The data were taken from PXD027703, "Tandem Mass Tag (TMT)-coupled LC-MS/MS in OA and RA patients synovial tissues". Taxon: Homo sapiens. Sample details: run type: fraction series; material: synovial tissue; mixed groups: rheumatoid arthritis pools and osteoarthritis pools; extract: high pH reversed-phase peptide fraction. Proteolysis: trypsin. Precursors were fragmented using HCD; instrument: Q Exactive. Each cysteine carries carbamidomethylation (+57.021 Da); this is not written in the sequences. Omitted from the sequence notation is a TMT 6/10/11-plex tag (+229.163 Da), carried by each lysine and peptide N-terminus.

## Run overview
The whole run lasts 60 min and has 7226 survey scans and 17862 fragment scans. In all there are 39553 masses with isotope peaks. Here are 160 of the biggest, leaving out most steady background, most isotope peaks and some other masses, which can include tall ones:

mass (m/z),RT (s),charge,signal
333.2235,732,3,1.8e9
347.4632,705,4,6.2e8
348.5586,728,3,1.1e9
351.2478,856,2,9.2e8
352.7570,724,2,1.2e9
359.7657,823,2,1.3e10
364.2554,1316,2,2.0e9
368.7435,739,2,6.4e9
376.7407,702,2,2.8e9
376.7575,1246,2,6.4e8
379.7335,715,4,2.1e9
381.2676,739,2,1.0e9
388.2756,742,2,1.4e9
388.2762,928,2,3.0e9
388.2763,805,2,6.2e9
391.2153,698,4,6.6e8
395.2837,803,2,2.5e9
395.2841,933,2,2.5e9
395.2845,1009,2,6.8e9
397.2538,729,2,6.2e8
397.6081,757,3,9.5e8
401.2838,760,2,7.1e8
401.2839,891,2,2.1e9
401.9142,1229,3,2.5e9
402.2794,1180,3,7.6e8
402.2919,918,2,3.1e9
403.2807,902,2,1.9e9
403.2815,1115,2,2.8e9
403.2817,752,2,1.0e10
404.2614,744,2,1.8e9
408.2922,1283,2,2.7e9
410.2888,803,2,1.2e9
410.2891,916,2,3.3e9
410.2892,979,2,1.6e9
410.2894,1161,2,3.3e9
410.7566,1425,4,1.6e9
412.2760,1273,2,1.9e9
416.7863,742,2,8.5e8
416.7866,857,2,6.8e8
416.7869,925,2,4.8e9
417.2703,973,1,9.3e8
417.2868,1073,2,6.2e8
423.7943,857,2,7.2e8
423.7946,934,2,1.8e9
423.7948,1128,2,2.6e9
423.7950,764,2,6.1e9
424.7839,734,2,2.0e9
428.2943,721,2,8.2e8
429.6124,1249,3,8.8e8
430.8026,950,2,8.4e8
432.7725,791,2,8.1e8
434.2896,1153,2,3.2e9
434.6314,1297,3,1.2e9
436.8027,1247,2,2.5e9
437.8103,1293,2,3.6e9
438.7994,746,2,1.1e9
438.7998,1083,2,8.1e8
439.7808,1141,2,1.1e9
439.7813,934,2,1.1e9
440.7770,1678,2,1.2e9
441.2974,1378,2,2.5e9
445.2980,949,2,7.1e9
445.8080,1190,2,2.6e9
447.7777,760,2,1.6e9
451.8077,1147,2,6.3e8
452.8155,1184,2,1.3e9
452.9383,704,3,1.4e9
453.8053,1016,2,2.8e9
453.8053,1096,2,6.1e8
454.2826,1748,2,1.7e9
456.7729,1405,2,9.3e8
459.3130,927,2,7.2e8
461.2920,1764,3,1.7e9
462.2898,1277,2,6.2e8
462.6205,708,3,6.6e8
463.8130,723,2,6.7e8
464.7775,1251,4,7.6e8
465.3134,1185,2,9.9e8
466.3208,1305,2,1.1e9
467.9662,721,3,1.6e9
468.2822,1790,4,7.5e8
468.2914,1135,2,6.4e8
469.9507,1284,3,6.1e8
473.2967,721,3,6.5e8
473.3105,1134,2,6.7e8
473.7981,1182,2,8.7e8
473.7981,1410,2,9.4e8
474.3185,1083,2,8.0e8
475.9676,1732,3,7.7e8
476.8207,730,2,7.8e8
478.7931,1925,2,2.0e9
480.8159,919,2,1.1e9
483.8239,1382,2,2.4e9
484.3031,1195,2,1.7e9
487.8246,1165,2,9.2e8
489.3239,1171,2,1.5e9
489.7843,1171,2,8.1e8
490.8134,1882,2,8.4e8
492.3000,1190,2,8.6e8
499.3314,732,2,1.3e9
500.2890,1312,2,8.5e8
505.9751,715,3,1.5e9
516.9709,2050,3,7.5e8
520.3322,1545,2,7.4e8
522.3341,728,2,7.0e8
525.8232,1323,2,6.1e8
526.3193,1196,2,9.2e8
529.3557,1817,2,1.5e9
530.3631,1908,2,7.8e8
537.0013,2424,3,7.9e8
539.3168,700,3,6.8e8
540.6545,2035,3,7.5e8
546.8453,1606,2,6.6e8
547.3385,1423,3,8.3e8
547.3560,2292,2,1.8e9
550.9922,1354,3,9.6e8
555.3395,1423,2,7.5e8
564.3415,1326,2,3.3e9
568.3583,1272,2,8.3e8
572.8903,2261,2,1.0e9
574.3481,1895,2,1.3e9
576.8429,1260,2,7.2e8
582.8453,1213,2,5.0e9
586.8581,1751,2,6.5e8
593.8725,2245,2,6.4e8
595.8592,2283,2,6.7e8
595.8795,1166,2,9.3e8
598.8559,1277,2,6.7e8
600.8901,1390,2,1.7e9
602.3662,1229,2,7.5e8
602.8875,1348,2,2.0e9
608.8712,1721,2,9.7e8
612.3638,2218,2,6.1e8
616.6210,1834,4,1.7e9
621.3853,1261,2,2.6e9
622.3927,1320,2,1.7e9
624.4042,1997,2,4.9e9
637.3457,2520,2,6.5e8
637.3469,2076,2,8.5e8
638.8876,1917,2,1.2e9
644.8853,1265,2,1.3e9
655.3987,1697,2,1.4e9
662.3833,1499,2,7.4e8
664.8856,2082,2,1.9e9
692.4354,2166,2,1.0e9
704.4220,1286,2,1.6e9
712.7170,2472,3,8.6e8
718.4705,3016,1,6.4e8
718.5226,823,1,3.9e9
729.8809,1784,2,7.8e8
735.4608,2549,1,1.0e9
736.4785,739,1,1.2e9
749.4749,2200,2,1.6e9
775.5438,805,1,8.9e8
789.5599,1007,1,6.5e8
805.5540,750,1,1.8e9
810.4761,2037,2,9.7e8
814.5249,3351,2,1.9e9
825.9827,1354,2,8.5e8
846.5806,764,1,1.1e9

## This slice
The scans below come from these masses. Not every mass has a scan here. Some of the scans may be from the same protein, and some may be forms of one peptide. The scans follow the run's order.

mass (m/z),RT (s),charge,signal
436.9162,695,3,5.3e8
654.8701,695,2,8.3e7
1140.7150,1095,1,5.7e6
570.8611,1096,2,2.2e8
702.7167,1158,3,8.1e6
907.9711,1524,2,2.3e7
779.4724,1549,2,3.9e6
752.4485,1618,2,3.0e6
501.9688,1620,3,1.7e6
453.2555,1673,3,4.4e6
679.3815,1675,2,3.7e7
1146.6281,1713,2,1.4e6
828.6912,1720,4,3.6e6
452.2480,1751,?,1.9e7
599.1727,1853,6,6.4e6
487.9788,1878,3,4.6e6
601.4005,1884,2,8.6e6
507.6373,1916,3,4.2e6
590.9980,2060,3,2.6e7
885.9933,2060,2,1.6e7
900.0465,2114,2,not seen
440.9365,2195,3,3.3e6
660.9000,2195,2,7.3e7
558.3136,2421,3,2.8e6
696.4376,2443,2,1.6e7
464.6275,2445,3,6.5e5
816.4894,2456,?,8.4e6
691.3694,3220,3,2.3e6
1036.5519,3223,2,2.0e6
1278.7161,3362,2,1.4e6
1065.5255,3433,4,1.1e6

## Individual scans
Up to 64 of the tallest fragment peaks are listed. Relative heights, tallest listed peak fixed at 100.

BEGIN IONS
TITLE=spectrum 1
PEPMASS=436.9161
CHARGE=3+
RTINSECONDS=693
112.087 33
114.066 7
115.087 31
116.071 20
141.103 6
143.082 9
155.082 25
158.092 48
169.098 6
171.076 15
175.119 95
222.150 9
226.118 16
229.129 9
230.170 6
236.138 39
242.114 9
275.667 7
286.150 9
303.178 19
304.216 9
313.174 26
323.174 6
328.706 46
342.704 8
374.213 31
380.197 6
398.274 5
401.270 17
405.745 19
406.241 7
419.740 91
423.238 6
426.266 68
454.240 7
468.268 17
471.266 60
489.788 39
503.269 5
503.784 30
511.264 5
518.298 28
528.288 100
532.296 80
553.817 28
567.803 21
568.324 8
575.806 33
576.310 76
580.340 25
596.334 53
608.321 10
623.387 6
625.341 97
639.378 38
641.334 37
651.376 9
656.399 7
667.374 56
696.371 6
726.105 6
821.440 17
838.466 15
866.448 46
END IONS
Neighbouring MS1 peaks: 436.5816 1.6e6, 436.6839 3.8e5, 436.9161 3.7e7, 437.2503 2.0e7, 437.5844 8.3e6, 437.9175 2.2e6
Proposed peptides: {"GRP(ox)GAPGPAGAR": "70%"}
Assigned peaks: imm(R-NH3) = 112.087, AP-CO internal = 141.103, P(ox)G-CO internal = 143.082, PG internal = 155.082, y1-NH3 = 158.092, AP internal = 169.098, P(ox)G internal = 171.076, y1 = 175.119, b2²⁺ = 222.150, GAP internal = 226.118, y2-NH3 = 229.129, intact tag = 230.170, y5²⁺ = 236.138, P(ox)GA internal = 242.114, y3-NH3 = 286.150, y3 = 303.178, y7²⁺ = 313.174, APGP internal = 323.174, b5²⁺ = 342.704, y4 = 374.213, b7²⁺ = 419.740, b2-NH3 = 426.266, y5-NH3 = 454.240, b8²⁺ = 468.268, y5 = 471.266, y11-NH3²⁺ = 503.269, b9²⁺ = 503.784, y6-NH3 = 511.264, y6 = 528.288, b10²⁺ = 532.296, b4-NH3 = 596.334, y7-NH3 = 608.321, y7 = 625.341, b5-NH3 = 667.374, y8 = 696.371, b7-NH3 = 821.440, b7 = 838.466, y10 = 866.448

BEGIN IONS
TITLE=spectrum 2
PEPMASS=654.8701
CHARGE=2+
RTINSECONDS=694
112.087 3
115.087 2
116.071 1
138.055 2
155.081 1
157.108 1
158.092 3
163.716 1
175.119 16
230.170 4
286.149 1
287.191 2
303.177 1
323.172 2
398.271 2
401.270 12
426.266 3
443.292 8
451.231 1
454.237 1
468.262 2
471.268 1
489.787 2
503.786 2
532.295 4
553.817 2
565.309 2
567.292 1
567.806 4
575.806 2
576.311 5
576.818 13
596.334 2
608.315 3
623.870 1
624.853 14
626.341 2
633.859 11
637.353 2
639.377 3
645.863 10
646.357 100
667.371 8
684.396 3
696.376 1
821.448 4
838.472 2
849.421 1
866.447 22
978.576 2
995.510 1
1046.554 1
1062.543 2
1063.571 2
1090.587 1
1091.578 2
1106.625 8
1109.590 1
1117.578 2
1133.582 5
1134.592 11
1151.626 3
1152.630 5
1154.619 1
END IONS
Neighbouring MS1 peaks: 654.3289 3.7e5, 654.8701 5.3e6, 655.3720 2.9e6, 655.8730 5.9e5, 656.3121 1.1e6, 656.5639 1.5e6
Proposed peptides: {"GRP(ox)GAPGPAGAR": "75%"}
Assigned peaks: imm(R-NH3) = 112.087, PG internal = 155.081, y1-H2O = 157.108, y1-NH3 = 158.092, y1 = 175.119, intact tag = 230.170, y3-NH3 = 286.149, b1 = 287.191, y3 = 303.177, APGP internal = 323.172, b2-NH3 = 426.266, b2 = 443.292, PGPAGA internal = 451.231, y5-NH3 = 454.237, b8²⁺ = 468.262, y5 = 471.268, b9²⁺ = 503.786, b10²⁺ = 532.295, b11²⁺ = 567.806, b4-NH3 = 596.334, y7-NH3 = 608.315, prec-H2O²⁺ = 645.863, prec-NH3²⁺ = 646.357, b5-NH3 = 667.371, b5 = 684.396, y8 = 696.376, b7-NH3 = 821.448, b7 = 838.472, y10-NH3 = 849.421, y10 = 866.447, b10-NH3 = 1046.554

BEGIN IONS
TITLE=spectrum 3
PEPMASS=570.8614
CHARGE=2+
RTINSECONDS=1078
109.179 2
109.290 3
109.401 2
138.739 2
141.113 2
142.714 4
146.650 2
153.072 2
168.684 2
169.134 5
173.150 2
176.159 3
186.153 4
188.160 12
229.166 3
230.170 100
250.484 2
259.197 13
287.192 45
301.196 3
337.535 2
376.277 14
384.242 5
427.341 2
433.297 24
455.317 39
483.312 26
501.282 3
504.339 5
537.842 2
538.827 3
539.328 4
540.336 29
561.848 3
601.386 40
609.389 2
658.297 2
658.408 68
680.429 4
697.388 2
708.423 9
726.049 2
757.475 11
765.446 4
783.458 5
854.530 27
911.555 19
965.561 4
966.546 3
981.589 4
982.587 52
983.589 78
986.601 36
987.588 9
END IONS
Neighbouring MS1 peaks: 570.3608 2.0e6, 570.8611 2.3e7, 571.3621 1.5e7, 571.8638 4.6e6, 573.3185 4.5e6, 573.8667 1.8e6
Proposed peptides: {"GPVGPAGK": "99%"}
Assigned peaks: intact tag = 230.170, a1 = 259.197, b1 = 287.192, y4²⁺ = 301.196, y1 = 376.277, b2 = 384.242, y2 = 433.297, a3 = 455.317, b3 = 483.312, y3 = 504.339, b4 = 540.336, y4 = 601.386, y5 = 658.408, a6 = 680.429, b6 = 708.423, y6 = 757.475, b7 = 765.446, y7 = 854.530

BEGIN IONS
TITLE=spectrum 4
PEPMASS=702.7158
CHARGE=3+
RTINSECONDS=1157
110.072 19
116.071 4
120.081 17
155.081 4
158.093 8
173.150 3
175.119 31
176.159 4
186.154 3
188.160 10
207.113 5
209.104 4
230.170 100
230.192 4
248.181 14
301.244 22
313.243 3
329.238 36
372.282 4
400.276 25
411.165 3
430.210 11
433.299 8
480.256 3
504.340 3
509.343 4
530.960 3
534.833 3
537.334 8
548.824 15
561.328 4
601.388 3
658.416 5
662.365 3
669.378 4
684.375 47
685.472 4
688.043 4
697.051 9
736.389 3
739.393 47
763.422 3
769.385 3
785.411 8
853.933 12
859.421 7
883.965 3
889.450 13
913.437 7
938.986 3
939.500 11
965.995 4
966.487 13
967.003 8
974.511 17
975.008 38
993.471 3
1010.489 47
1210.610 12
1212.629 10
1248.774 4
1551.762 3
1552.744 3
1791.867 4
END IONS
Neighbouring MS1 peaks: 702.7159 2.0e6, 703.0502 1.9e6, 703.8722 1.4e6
Proposed peptides: {"VAHSDKPGSTSTASFR": "99%"}
Assigned peaks: imm(H) = 110.072, imm(F) = 120.081, PG internal = 155.081, y1-NH3 = 158.093, y1 = 175.119, AH internal = 209.104, intact tag = 230.170, a1 = 301.244, b1 = 329.238, a2 = 372.282, b2 = 400.276, AHSD internal = 411.165, y4 = 480.256, a3 = 509.343, b3 = 537.334, b6²⁺ = 548.824, b9²⁺ = 669.378, y11²⁺ = 684.375, b5 = 739.393, b11²⁺ = 763.422, y7 = 769.385, y13²⁺ = 785.411, y14²⁺ = 853.933, y15²⁺ = 889.450, y9 = 913.437, y10-NH3 = 993.471, y10 = 1010.489

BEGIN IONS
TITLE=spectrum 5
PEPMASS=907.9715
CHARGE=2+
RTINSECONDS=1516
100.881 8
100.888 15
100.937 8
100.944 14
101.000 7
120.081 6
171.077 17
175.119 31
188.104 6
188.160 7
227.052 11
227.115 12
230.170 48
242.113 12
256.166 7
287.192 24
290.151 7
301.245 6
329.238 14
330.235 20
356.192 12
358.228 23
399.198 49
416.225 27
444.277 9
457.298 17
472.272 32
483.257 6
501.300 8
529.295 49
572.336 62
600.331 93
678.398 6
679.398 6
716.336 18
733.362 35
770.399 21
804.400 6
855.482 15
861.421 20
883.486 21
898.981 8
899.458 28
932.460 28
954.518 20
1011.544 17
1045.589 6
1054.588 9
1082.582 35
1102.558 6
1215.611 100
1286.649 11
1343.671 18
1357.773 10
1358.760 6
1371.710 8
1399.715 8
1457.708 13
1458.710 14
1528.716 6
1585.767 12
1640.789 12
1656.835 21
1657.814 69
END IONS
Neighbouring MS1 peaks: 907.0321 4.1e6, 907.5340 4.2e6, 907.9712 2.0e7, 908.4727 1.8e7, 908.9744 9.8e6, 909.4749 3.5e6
Proposed peptides: {"GANGAP(ox)GIAGAP(ox)GFP(ox)GAR": "75%"}
Assigned peaks: imm(F) = 120.081, P(ox)G internal = 171.077, y1 = 175.119, intact tag = 230.170, GAP(ox) internal = 242.113, b1 = 287.192, a2 = 330.235, b2 = 358.228, y4-NH3 = 399.198, y4 = 416.225, a3 = 444.277, b3 = 472.272, P(ox)GIAGA internal = 483.257, a4 = 501.300, b4 = 529.295, a5 = 572.336, b5 = 600.331, y7-NH3 = 716.336, y7 = 733.362, b7 = 770.399, y8 = 804.400, y9 = 861.421, b8 = 883.486, prec-NH3²⁺ = 899.458, y10 = 932.460, b9 = 954.518, b10 = 1011.544, a11 = 1054.588, b11 = 1082.582, y12 = 1102.558, y13 = 1215.611, y14 = 1286.649, y15 = 1343.671, b14 = 1399.715, y16 = 1457.708, y16 13C = 1458.710

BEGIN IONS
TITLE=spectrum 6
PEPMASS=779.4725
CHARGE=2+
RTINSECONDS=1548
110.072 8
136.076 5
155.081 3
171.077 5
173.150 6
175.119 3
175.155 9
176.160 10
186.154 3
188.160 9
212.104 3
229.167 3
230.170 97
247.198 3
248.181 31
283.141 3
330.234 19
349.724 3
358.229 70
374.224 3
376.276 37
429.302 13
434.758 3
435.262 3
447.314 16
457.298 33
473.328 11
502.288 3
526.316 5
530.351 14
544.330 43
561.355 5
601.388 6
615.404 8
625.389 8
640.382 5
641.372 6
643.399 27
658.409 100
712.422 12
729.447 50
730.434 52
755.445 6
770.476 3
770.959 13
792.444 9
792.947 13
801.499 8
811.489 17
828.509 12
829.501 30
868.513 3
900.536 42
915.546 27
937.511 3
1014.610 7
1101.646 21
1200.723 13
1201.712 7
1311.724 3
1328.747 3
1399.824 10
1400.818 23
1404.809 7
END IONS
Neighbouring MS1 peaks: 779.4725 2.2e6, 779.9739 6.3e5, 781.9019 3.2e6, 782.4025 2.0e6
Proposed peptides: {"QVSVSVAPNAK": "99%"}
Assigned peaks: PN internal = 212.104, intact tag = 230.170, APN internal = 283.141, a1 = 330.234, b1 = 358.229, y1 = 376.276, a2 = 429.302, y2 = 447.314, b2 = 457.298, b3-H2O = 526.316, b3 = 544.330, y3 = 561.355, a4 = 615.404, b4-H2O = 625.389, b4 = 643.399, y4 = 658.409, b5-H2O = 712.422, y5 = 729.447, b5 = 730.434, prec-NH3²⁺ = 770.959, a6 = 801.499, b6-H2O = 811.489, y6 = 828.509, b6 = 829.501, b7 = 900.536, y7 = 915.546, y8 = 1014.610, y9 = 1101.646, y10 = 1200.723

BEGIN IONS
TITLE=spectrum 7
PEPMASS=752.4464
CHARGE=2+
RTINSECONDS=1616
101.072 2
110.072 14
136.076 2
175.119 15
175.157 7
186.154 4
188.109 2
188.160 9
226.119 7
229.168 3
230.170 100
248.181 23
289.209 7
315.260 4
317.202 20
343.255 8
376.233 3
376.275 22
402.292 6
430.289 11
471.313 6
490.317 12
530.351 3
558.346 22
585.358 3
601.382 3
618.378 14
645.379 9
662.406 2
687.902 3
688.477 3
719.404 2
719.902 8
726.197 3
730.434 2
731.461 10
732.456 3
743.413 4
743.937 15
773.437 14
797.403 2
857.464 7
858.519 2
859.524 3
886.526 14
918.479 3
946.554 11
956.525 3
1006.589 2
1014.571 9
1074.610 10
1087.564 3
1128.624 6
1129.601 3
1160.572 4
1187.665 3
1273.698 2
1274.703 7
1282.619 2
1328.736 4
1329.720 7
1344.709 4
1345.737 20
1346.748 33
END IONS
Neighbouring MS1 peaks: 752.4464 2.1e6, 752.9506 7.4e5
Proposed peptides: {"SLQSQLQNK": "99%"}
Assigned peaks: imm(Q) = 101.072, intact tag = 230.170, a1 = 289.209, b1 = 317.202, y1 = 376.275, a2 = 402.292, b2 = 430.289, y2 = 490.317, a3 = 530.351, b3 = 558.346, y3 = 618.378, b4 = 645.379, y4 = 731.461, prec-NH3²⁺ = 743.937, b5 = 773.437, y5 = 859.524, b6 = 886.526, y6 = 946.554, b7 = 1014.571, y7 = 1074.610, b8 = 1128.624

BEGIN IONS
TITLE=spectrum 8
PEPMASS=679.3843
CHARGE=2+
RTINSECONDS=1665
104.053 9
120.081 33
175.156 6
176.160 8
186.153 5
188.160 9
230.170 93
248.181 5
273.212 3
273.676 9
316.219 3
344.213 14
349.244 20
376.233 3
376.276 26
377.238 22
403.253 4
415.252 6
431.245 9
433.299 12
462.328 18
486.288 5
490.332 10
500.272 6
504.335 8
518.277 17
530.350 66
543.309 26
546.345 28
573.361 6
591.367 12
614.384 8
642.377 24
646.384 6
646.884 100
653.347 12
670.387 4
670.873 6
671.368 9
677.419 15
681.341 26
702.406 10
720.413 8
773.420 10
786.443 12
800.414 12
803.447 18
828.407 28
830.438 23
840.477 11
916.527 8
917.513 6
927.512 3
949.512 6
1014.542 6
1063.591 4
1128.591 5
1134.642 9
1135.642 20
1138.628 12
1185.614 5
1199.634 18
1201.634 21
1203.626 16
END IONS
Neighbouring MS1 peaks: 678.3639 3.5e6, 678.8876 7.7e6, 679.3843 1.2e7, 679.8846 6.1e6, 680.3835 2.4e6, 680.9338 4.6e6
Proposed peptides: {"NSSYFPGK": "90%"}
Assigned peaks: imm(F) = 120.081, intact tag = 230.170, a1 = 316.219, b1 = 344.213, y1 = 376.276, a2 = 403.253, b2 = 431.245, y2 = 433.299, b3-H2O = 500.272, b3 = 518.277, y3 = 530.350, a4 = 653.347, prec-NH3²⁺ = 670.873, prec-NH3²⁺ 13C = 671.368, y4 = 677.419, b4 = 681.341, a5 = 800.414, b5 = 828.407, y5 = 840.477, y6 = 927.512, y7 = 1014.542

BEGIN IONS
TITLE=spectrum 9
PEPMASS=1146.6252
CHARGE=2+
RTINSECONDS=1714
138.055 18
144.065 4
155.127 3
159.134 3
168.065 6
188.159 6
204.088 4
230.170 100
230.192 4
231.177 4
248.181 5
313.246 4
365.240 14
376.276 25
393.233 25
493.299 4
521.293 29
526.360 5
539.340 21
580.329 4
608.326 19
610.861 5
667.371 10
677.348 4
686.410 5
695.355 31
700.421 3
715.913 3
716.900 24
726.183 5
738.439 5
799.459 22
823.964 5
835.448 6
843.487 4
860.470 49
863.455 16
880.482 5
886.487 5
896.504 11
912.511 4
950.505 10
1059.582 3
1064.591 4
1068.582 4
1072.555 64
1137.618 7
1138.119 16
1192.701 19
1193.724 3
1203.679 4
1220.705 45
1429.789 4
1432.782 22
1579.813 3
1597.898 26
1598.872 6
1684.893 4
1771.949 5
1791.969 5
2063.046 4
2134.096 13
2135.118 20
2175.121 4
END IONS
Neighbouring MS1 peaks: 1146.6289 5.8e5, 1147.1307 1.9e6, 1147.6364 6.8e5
Proposed peptides: {"YQSSPAKPDSSFYK": "99%"}
Assigned peaks: intact tag = 230.170, a1 = 365.240, y1 = 376.276, b1 = 393.233, a2 = 493.299, b2 = 521.293, y2 = 539.340, a3 = 580.329, b3 = 608.326, b7²⁺ = 610.861, b4-H2O = 677.348, y3 = 686.410, b4 = 695.355, b9²⁺ = 716.900, PAKPD internal = 738.439, y10²⁺ = 799.459, a6 = 835.448, y5 = 860.470, b6 = 863.455, y12²⁺ = 886.487, y13²⁺ = 950.505, y7 = 1072.555, prec-H2O²⁺ = 1137.618, prec-NH3²⁺ = 1138.119, b7-NH3 = 1203.679, b7 = 1220.705, y8 = 1429.789, b9 = 1432.782, y10 = 1597.898, y12 = 1771.949

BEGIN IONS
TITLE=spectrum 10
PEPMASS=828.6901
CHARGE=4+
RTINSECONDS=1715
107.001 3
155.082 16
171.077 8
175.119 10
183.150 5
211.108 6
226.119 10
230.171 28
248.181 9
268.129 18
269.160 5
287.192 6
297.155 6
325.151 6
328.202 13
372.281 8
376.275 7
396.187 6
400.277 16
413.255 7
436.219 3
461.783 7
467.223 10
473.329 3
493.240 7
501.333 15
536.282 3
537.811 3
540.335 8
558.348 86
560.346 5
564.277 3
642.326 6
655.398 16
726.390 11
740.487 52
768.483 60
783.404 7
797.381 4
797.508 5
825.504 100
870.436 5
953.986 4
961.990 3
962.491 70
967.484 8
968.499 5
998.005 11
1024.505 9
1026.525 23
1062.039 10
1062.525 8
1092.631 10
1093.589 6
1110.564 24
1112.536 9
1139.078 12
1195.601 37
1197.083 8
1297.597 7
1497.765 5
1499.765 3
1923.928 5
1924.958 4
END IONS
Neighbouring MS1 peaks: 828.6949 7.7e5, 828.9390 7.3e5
Proposed peptides: {"GLTGPIGPP(ox)GPAGAPGDKGESGPSGPAGPTGAR": "90%"}
Assigned peaks: GP internal = 155.082, P(ox)G internal = 171.077, y1 = 175.119, PP(ox) internal = 211.108, GPA internal = 226.119, intact tag = 230.171, GPP(ox) internal = 268.129, b1 = 287.192, PAGA internal = 297.155, GPP(ox)G internal = 325.151, a2 = 372.281, P(ox)GPAG internal = 396.187, b2 = 400.277, PP(ox)GPA internal = 436.219, P(ox)GPAGA internal = 467.223, a3 = 473.329, PP(ox)GPAG internal = 493.240, b4-H2O = 540.335, b4 = 558.348, b5 = 655.398, y8 = 726.390, a6 = 740.487, b6 = 768.483, y9 = 783.404, a7 = 797.508, b7 = 825.504, y10 = 870.436, y19-NH3²⁺ = 953.986, y19²⁺ = 962.491, y11 = 967.484, y20²⁺ = 998.005, y12 = 1024.505, y21²⁺ = 1026.525, y22²⁺ = 1062.039, b10 = 1092.631, y23²⁺ = 1110.564, y24²⁺ = 1139.078, y25²⁺ = 1195.601

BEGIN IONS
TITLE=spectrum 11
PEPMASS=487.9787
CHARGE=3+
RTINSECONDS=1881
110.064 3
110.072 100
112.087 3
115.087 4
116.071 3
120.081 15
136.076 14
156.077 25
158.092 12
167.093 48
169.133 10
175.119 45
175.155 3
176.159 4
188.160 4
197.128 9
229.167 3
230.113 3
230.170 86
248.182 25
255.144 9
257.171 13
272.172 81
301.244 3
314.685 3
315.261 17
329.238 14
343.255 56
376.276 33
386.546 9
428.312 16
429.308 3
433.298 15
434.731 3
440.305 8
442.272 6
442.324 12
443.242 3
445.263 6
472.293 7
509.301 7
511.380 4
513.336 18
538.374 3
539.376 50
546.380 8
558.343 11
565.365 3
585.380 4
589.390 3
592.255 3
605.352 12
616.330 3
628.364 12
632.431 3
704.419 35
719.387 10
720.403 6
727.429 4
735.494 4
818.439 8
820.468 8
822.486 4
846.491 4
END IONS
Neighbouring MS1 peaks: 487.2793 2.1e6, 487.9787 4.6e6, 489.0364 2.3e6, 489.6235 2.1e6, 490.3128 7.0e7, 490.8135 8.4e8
Proposed peptides: {"LPVPVVDHK": "99%"}
Assigned peaks: imm(H) = 110.072, intact tag = 230.170, y2²⁺ = 257.171, y3²⁺ = 314.685, a1 = 315.261, b1 = 343.255, y1 = 376.276, b2 = 440.305, a3 = 511.380, y2 = 513.336, b3 = 539.376, y3 = 628.364, y4 = 727.429, b5 = 735.494

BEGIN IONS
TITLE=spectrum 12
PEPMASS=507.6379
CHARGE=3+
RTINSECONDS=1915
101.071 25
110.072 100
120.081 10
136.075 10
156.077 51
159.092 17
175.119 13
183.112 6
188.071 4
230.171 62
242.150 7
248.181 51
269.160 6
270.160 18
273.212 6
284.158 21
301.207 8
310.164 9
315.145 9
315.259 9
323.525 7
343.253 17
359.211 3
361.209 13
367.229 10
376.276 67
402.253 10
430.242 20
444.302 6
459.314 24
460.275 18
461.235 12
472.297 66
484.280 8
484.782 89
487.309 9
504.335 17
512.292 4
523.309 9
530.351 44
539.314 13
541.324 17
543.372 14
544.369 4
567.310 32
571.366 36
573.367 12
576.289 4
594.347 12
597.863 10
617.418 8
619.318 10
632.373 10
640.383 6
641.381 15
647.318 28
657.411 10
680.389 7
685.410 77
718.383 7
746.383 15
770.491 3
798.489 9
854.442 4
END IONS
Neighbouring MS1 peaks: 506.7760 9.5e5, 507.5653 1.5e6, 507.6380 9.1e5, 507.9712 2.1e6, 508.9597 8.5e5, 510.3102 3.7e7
Proposed peptides: {"LEVNLQAM(ox)K as its M+1 isotope": "90%"}
Assigned peaks: imm(Q) = 101.071, intact tag = 230.171, a1 = 315.259, b1 = 343.253, y1 = 376.276, a2 = 444.302, y2-CH4SO = 459.314, b2 = 472.297, y2 = 523.309, y3-CH4SO = 530.351, a3 = 543.372, b3 = 571.366, y3 = 594.347, a4 = 657.411, b4 = 685.410, a5 = 770.491, b5 = 798.489

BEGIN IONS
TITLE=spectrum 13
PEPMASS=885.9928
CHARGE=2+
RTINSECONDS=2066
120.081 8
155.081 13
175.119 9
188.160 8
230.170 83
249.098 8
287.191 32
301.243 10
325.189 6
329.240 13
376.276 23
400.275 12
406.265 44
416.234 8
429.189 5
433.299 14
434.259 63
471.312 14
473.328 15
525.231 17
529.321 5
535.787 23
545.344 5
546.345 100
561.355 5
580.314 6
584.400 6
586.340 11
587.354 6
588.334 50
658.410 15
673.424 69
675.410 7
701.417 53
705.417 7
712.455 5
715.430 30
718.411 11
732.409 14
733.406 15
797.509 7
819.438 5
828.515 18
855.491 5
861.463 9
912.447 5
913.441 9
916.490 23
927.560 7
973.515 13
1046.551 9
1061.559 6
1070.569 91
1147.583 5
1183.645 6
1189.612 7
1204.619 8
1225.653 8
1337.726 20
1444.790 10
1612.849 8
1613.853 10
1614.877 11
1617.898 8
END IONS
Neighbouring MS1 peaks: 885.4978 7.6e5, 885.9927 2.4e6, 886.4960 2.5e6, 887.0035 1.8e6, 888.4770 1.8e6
Proposed peptides: {"GFPGLPGPSGEP(ox)GK": "90%"}
Assigned peaks: imm(F) = 120.081, PG internal = 155.081, intact tag = 230.170, b1 = 287.191, GLPG internal = 325.189, y1 = 376.276, a2 = 406.265, y2 = 433.299, b2 = 434.259, PGPSGE internal = 525.231, y3-NH3 = 529.321, y9²⁺ = 535.787, y3 = 546.345, b4 = 588.334, a5 = 673.424, b5 = 701.417, y5 = 732.409, y6 = 819.438, b7 = 855.491, y7 = 916.490, y8 = 973.515, y9 = 1070.569, y10 = 1183.645, y12 = 1337.726

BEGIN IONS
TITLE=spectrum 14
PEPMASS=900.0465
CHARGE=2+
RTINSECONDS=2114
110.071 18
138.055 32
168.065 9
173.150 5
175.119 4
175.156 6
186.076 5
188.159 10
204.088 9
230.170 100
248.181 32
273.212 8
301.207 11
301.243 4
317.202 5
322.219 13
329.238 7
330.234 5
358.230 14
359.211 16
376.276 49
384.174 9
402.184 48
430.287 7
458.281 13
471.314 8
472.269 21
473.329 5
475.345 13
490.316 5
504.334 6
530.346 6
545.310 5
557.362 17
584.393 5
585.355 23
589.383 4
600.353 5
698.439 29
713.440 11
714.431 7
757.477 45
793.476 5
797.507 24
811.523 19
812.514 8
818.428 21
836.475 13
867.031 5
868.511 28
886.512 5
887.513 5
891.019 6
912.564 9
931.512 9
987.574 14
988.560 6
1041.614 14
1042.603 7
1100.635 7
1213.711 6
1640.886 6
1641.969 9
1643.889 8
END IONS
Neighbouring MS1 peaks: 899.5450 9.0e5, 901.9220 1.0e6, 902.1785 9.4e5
Proposed peptides: {"QLLEVQLQQNK": "85%"}
Assigned peaks: intact tag = 230.170, a1 = 330.234, b1 = 358.230, y1 = 376.276, b2 = 471.314, y2 = 490.316, b3 = 584.393, b4 = 713.440, b5 = 812.514, y6 = 987.574

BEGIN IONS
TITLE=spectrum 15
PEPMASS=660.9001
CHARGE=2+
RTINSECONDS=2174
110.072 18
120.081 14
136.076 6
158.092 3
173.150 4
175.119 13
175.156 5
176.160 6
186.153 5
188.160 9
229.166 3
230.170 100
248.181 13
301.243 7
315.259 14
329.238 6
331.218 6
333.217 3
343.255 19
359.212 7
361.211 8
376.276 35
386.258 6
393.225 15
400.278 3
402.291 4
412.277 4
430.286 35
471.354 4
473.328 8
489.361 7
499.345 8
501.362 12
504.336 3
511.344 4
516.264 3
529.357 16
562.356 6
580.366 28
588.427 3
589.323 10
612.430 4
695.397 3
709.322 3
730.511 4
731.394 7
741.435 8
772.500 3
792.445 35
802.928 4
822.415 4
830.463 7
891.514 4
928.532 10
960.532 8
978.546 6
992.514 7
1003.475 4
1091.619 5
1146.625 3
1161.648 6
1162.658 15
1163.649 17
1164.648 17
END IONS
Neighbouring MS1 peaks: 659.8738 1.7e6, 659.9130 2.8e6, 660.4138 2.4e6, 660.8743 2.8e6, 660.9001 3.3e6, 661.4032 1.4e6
Proposed peptides: {"LSVPDGFK": "99%"}
Assigned peaks: imm(F) = 120.081, intact tag = 230.170, a1 = 315.259, b1 = 343.255, y1 = 376.276, a2 = 402.291, b2-H2O = 412.277, b2 = 430.286, a3 = 501.362, b3-H2O = 511.344, b3 = 529.357, y3-H2O = 562.356, y3 = 580.366, y4 = 695.397, b5 = 741.435, y5 = 792.445, y6 = 891.514, y7-H2O = 960.532, y7 = 978.546

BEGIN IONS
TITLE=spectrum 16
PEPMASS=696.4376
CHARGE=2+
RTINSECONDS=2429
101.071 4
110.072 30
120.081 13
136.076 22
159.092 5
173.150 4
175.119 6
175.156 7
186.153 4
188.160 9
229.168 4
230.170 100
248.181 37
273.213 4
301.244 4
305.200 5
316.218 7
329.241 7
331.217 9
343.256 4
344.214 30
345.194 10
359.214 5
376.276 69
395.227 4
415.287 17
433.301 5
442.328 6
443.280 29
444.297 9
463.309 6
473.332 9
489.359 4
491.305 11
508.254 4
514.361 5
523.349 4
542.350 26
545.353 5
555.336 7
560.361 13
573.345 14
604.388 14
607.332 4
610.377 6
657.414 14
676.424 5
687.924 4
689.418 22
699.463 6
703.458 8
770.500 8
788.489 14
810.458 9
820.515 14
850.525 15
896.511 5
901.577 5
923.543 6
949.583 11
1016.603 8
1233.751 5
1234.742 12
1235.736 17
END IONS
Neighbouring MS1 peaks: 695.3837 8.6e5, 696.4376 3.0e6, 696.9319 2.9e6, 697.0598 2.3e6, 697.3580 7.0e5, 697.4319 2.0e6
Proposed peptides: {"NVVFVIDK": "99%"}
Assigned peaks: imm(F) = 120.081, intact tag = 230.170, a1 = 316.218, b1 = 344.214, y1 = 376.276, a2 = 415.287, b2 = 443.280, y2 = 491.305, a3 = 514.361, b3 = 542.350, y3 = 604.388, prec-NH3²⁺ = 687.924, b4 = 689.418, y4 = 703.458, b5 = 788.489, y5 = 850.525, b6 = 901.577, y6 = 949.583, b7 = 1016.603

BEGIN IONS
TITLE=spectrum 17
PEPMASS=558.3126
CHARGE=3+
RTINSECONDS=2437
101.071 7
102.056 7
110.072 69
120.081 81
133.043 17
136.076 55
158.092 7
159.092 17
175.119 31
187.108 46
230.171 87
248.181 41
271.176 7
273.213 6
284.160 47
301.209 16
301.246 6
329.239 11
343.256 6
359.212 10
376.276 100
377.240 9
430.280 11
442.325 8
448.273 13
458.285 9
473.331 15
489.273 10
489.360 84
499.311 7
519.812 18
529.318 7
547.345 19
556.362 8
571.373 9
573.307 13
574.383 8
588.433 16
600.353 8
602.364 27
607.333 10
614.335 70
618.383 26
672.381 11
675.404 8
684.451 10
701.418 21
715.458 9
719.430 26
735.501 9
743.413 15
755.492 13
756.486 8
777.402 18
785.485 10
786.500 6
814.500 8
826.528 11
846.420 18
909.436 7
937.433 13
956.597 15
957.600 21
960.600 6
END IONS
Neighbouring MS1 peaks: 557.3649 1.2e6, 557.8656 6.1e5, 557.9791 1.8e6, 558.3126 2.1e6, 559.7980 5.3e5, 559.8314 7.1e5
Proposed peptides: {"APTDYCFVLK as its M+1 isotope": "99%"}
Assigned peaks: imm(F) = 120.081, imm(C(cam)) = 133.043, imm(Y) = 136.076, intact tag = 230.171, a1 = 273.213, b1 = 301.209, y1 = 376.276, y5²⁺ = 448.273, y2 = 489.360, b3 = 499.311, y3 = 588.433, b4 = 614.335, y4 = 735.501, b5 = 777.402, a6 = 909.436, b6 = 937.433

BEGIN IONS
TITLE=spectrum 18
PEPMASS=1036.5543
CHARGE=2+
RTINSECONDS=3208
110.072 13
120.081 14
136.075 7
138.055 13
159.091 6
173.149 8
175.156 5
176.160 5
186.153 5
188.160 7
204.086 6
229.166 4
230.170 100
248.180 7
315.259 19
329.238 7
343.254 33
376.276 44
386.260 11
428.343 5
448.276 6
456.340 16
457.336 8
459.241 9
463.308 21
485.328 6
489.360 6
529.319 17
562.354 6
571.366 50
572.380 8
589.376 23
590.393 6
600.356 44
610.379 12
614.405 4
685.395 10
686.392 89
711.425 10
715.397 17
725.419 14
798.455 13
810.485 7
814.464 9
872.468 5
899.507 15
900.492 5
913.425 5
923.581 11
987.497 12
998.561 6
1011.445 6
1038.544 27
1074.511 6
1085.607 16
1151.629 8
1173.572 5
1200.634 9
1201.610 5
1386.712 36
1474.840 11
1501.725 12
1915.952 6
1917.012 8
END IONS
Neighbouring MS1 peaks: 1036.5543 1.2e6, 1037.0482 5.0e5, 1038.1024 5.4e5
Proposed peptides: {"LLDN(deam)WDSVTSTFSK": "99%"}
Assigned peaks: imm(F) = 120.081, imm(W) = 159.091, intact tag = 230.170, a1 = 315.259, b1 = 343.254, y1 = 376.276, a2 = 428.343, b2 = 456.340, y2 = 463.308, b3 = 571.366, y3 = 610.379, b4 = 686.392, y4 = 711.425, y5 = 798.455, b5 = 872.468, y6 = 899.507, b6 = 987.497, y7 = 998.561, y8 = 1085.607, y9 = 1200.634, y10 = 1386.712, y11 = 1501.725

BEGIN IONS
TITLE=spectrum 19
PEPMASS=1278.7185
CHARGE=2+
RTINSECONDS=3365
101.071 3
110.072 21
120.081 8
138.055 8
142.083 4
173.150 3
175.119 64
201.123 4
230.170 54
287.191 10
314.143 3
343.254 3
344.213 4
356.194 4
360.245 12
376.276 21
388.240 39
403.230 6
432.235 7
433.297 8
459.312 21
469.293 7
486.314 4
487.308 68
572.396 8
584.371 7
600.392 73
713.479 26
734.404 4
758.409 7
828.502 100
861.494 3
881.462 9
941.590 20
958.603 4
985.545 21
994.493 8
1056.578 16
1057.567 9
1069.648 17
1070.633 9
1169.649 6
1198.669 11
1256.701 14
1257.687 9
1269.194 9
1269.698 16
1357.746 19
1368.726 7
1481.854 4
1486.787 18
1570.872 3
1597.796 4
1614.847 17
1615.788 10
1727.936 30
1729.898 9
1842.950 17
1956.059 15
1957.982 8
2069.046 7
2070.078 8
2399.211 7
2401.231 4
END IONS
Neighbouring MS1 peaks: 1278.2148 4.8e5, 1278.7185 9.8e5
Proposed peptides: {"GTVLLDLQETSLAGVANQLLDR as its M+1 isotope": "99%"}
Assigned peaks: imm(Q) = 101.071, y1 = 175.119, TV internal = 201.123, intact tag = 230.170, b1 = 287.191, NQL internal = 356.194, a2 = 360.245, b2 = 388.240, y3 = 403.230, a3 = 459.312, b3-H2O = 469.293, b3 = 487.308, a4 = 572.396, b4 = 600.392, b5 = 713.479, y6 = 758.409, b6 = 828.502, b7 = 941.590, y9 = 985.545, y10 = 1056.578, b8 = 1069.648, y11 = 1169.649, y12 = 1256.701, prec-NH3²⁺ = 1269.698, y13 = 1357.746, b12-H2O = 1481.854, y14 = 1486.787, b13 = 1570.872, y15 = 1614.847, y16 = 1727.936, y17 = 1842.950, y18 = 1956.059

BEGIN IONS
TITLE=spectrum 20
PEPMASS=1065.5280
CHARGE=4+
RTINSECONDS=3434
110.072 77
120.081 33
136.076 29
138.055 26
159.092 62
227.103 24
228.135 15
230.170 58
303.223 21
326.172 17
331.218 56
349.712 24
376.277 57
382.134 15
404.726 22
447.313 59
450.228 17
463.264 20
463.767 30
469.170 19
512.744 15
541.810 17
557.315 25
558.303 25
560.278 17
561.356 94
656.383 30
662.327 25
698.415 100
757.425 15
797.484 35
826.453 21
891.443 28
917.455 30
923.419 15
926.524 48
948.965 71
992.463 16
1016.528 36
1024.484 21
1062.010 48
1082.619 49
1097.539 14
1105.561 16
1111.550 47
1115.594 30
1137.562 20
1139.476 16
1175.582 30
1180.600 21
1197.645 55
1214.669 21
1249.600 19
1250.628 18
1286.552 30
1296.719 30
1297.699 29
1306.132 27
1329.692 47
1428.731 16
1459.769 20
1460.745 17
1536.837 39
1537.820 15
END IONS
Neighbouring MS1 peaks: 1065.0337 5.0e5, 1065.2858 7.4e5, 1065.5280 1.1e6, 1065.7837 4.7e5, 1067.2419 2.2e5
Proposed peptides: no peptide assigned

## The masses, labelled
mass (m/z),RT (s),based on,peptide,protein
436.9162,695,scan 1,GRP(ox)GAPGPAGAR (uncertain),"COL1A1, if the peptide is right"
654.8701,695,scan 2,GRP(ox)GAPGPAGAR (uncertain),"COL1A1, if the peptide is right"
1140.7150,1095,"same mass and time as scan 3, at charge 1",GPVGPAGK,COL1A1 (or a close relative)
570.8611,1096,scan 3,GPVGPAGK,COL1A1 (or a close relative)
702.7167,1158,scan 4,VAHSDKPGSTSTASFR,VAPA
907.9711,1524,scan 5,GANGAP(ox)GIAGAP(ox)GFP(ox)GAR (uncertain),"COL1A1, if the peptide is right"
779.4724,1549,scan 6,QVSVSVAPNAK,ITIH4
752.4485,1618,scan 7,SLQSQLQNK,GOLGB1
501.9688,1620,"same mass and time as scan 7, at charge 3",SLQSQLQNK,GOLGB1
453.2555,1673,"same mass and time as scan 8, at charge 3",NSSYFPGK,SLC4A1
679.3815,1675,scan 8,NSSYFPGK,SLC4A1
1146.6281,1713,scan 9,YQSSPAKPDSSFYK,SLC4A1
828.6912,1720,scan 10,GLTGPIGPP(ox)GPAGAPGDKGESGPSGPAGPTGAR,COL1A1
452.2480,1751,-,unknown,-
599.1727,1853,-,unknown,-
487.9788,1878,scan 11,LPVPVVDHK,TRIM3
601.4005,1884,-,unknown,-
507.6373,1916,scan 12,LEVNLQAM(ox)K as its M+1 isotope,MYH9
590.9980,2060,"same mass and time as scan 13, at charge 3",GFPGLPGPSGEP(ox)GK,COL1A1 (or a close relative)
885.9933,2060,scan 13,GFPGLPGPSGEP(ox)GK,COL1A1 (or a close relative)
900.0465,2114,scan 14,QLLEVQLQQNK,GOLGB1
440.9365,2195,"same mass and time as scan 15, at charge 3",LSVPDGFK,SLC4A1
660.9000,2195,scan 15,LSVPDGFK,SLC4A1
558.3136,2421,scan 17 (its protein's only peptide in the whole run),APTDYCFVLK as its M+1 isotope,APBB1IP (rests on one peptide)
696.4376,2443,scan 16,NVVFVIDK,ITIH4
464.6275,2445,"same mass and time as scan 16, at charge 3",NVVFVIDK,ITIH4
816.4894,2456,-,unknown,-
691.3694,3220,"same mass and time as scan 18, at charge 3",LLDN(deam)WDSVTSTFSK,APOA1
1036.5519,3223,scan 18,LLDN(deam)WDSVTSTFSK,APOA1
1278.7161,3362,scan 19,GTVLLDLQETSLAGVANQLLDR as its M+1 isotope,SLC4A1
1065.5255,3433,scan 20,unknown,-

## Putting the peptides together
- Scans 3, 10 and 13: 3 peptides of Collagen alpha-1(I) chain (COL1A1, P02452). These scans cover residues 764-796, 971-984 and 1055-1062 of its 1464 residues. 2 of the peptides could also come from a close relative. Scans 1, 2 and 5 may belong here too.
- Scans 6 and 16: 2 peptides of Inter-alpha-trypsin inhibitor heavy chain H4 (ITIH4, Q14624). These scans cover residues 129-139 and 274-281 of its 930 residues.
- Scans 7 and 14: 2 peptides of Golgin subfamily B member 1 (GOLGB1, Q14789). These scans cover residues 835-843 and 2553-2563 of its 3259 residues.
- Scans 8, 9, 15 and 19: 4 peptides of Band 3 anion transport protein (SLC4A1, P02730). These scans cover residues 117-138, 347-360, 593-600 and 632-639 of its 911 residues.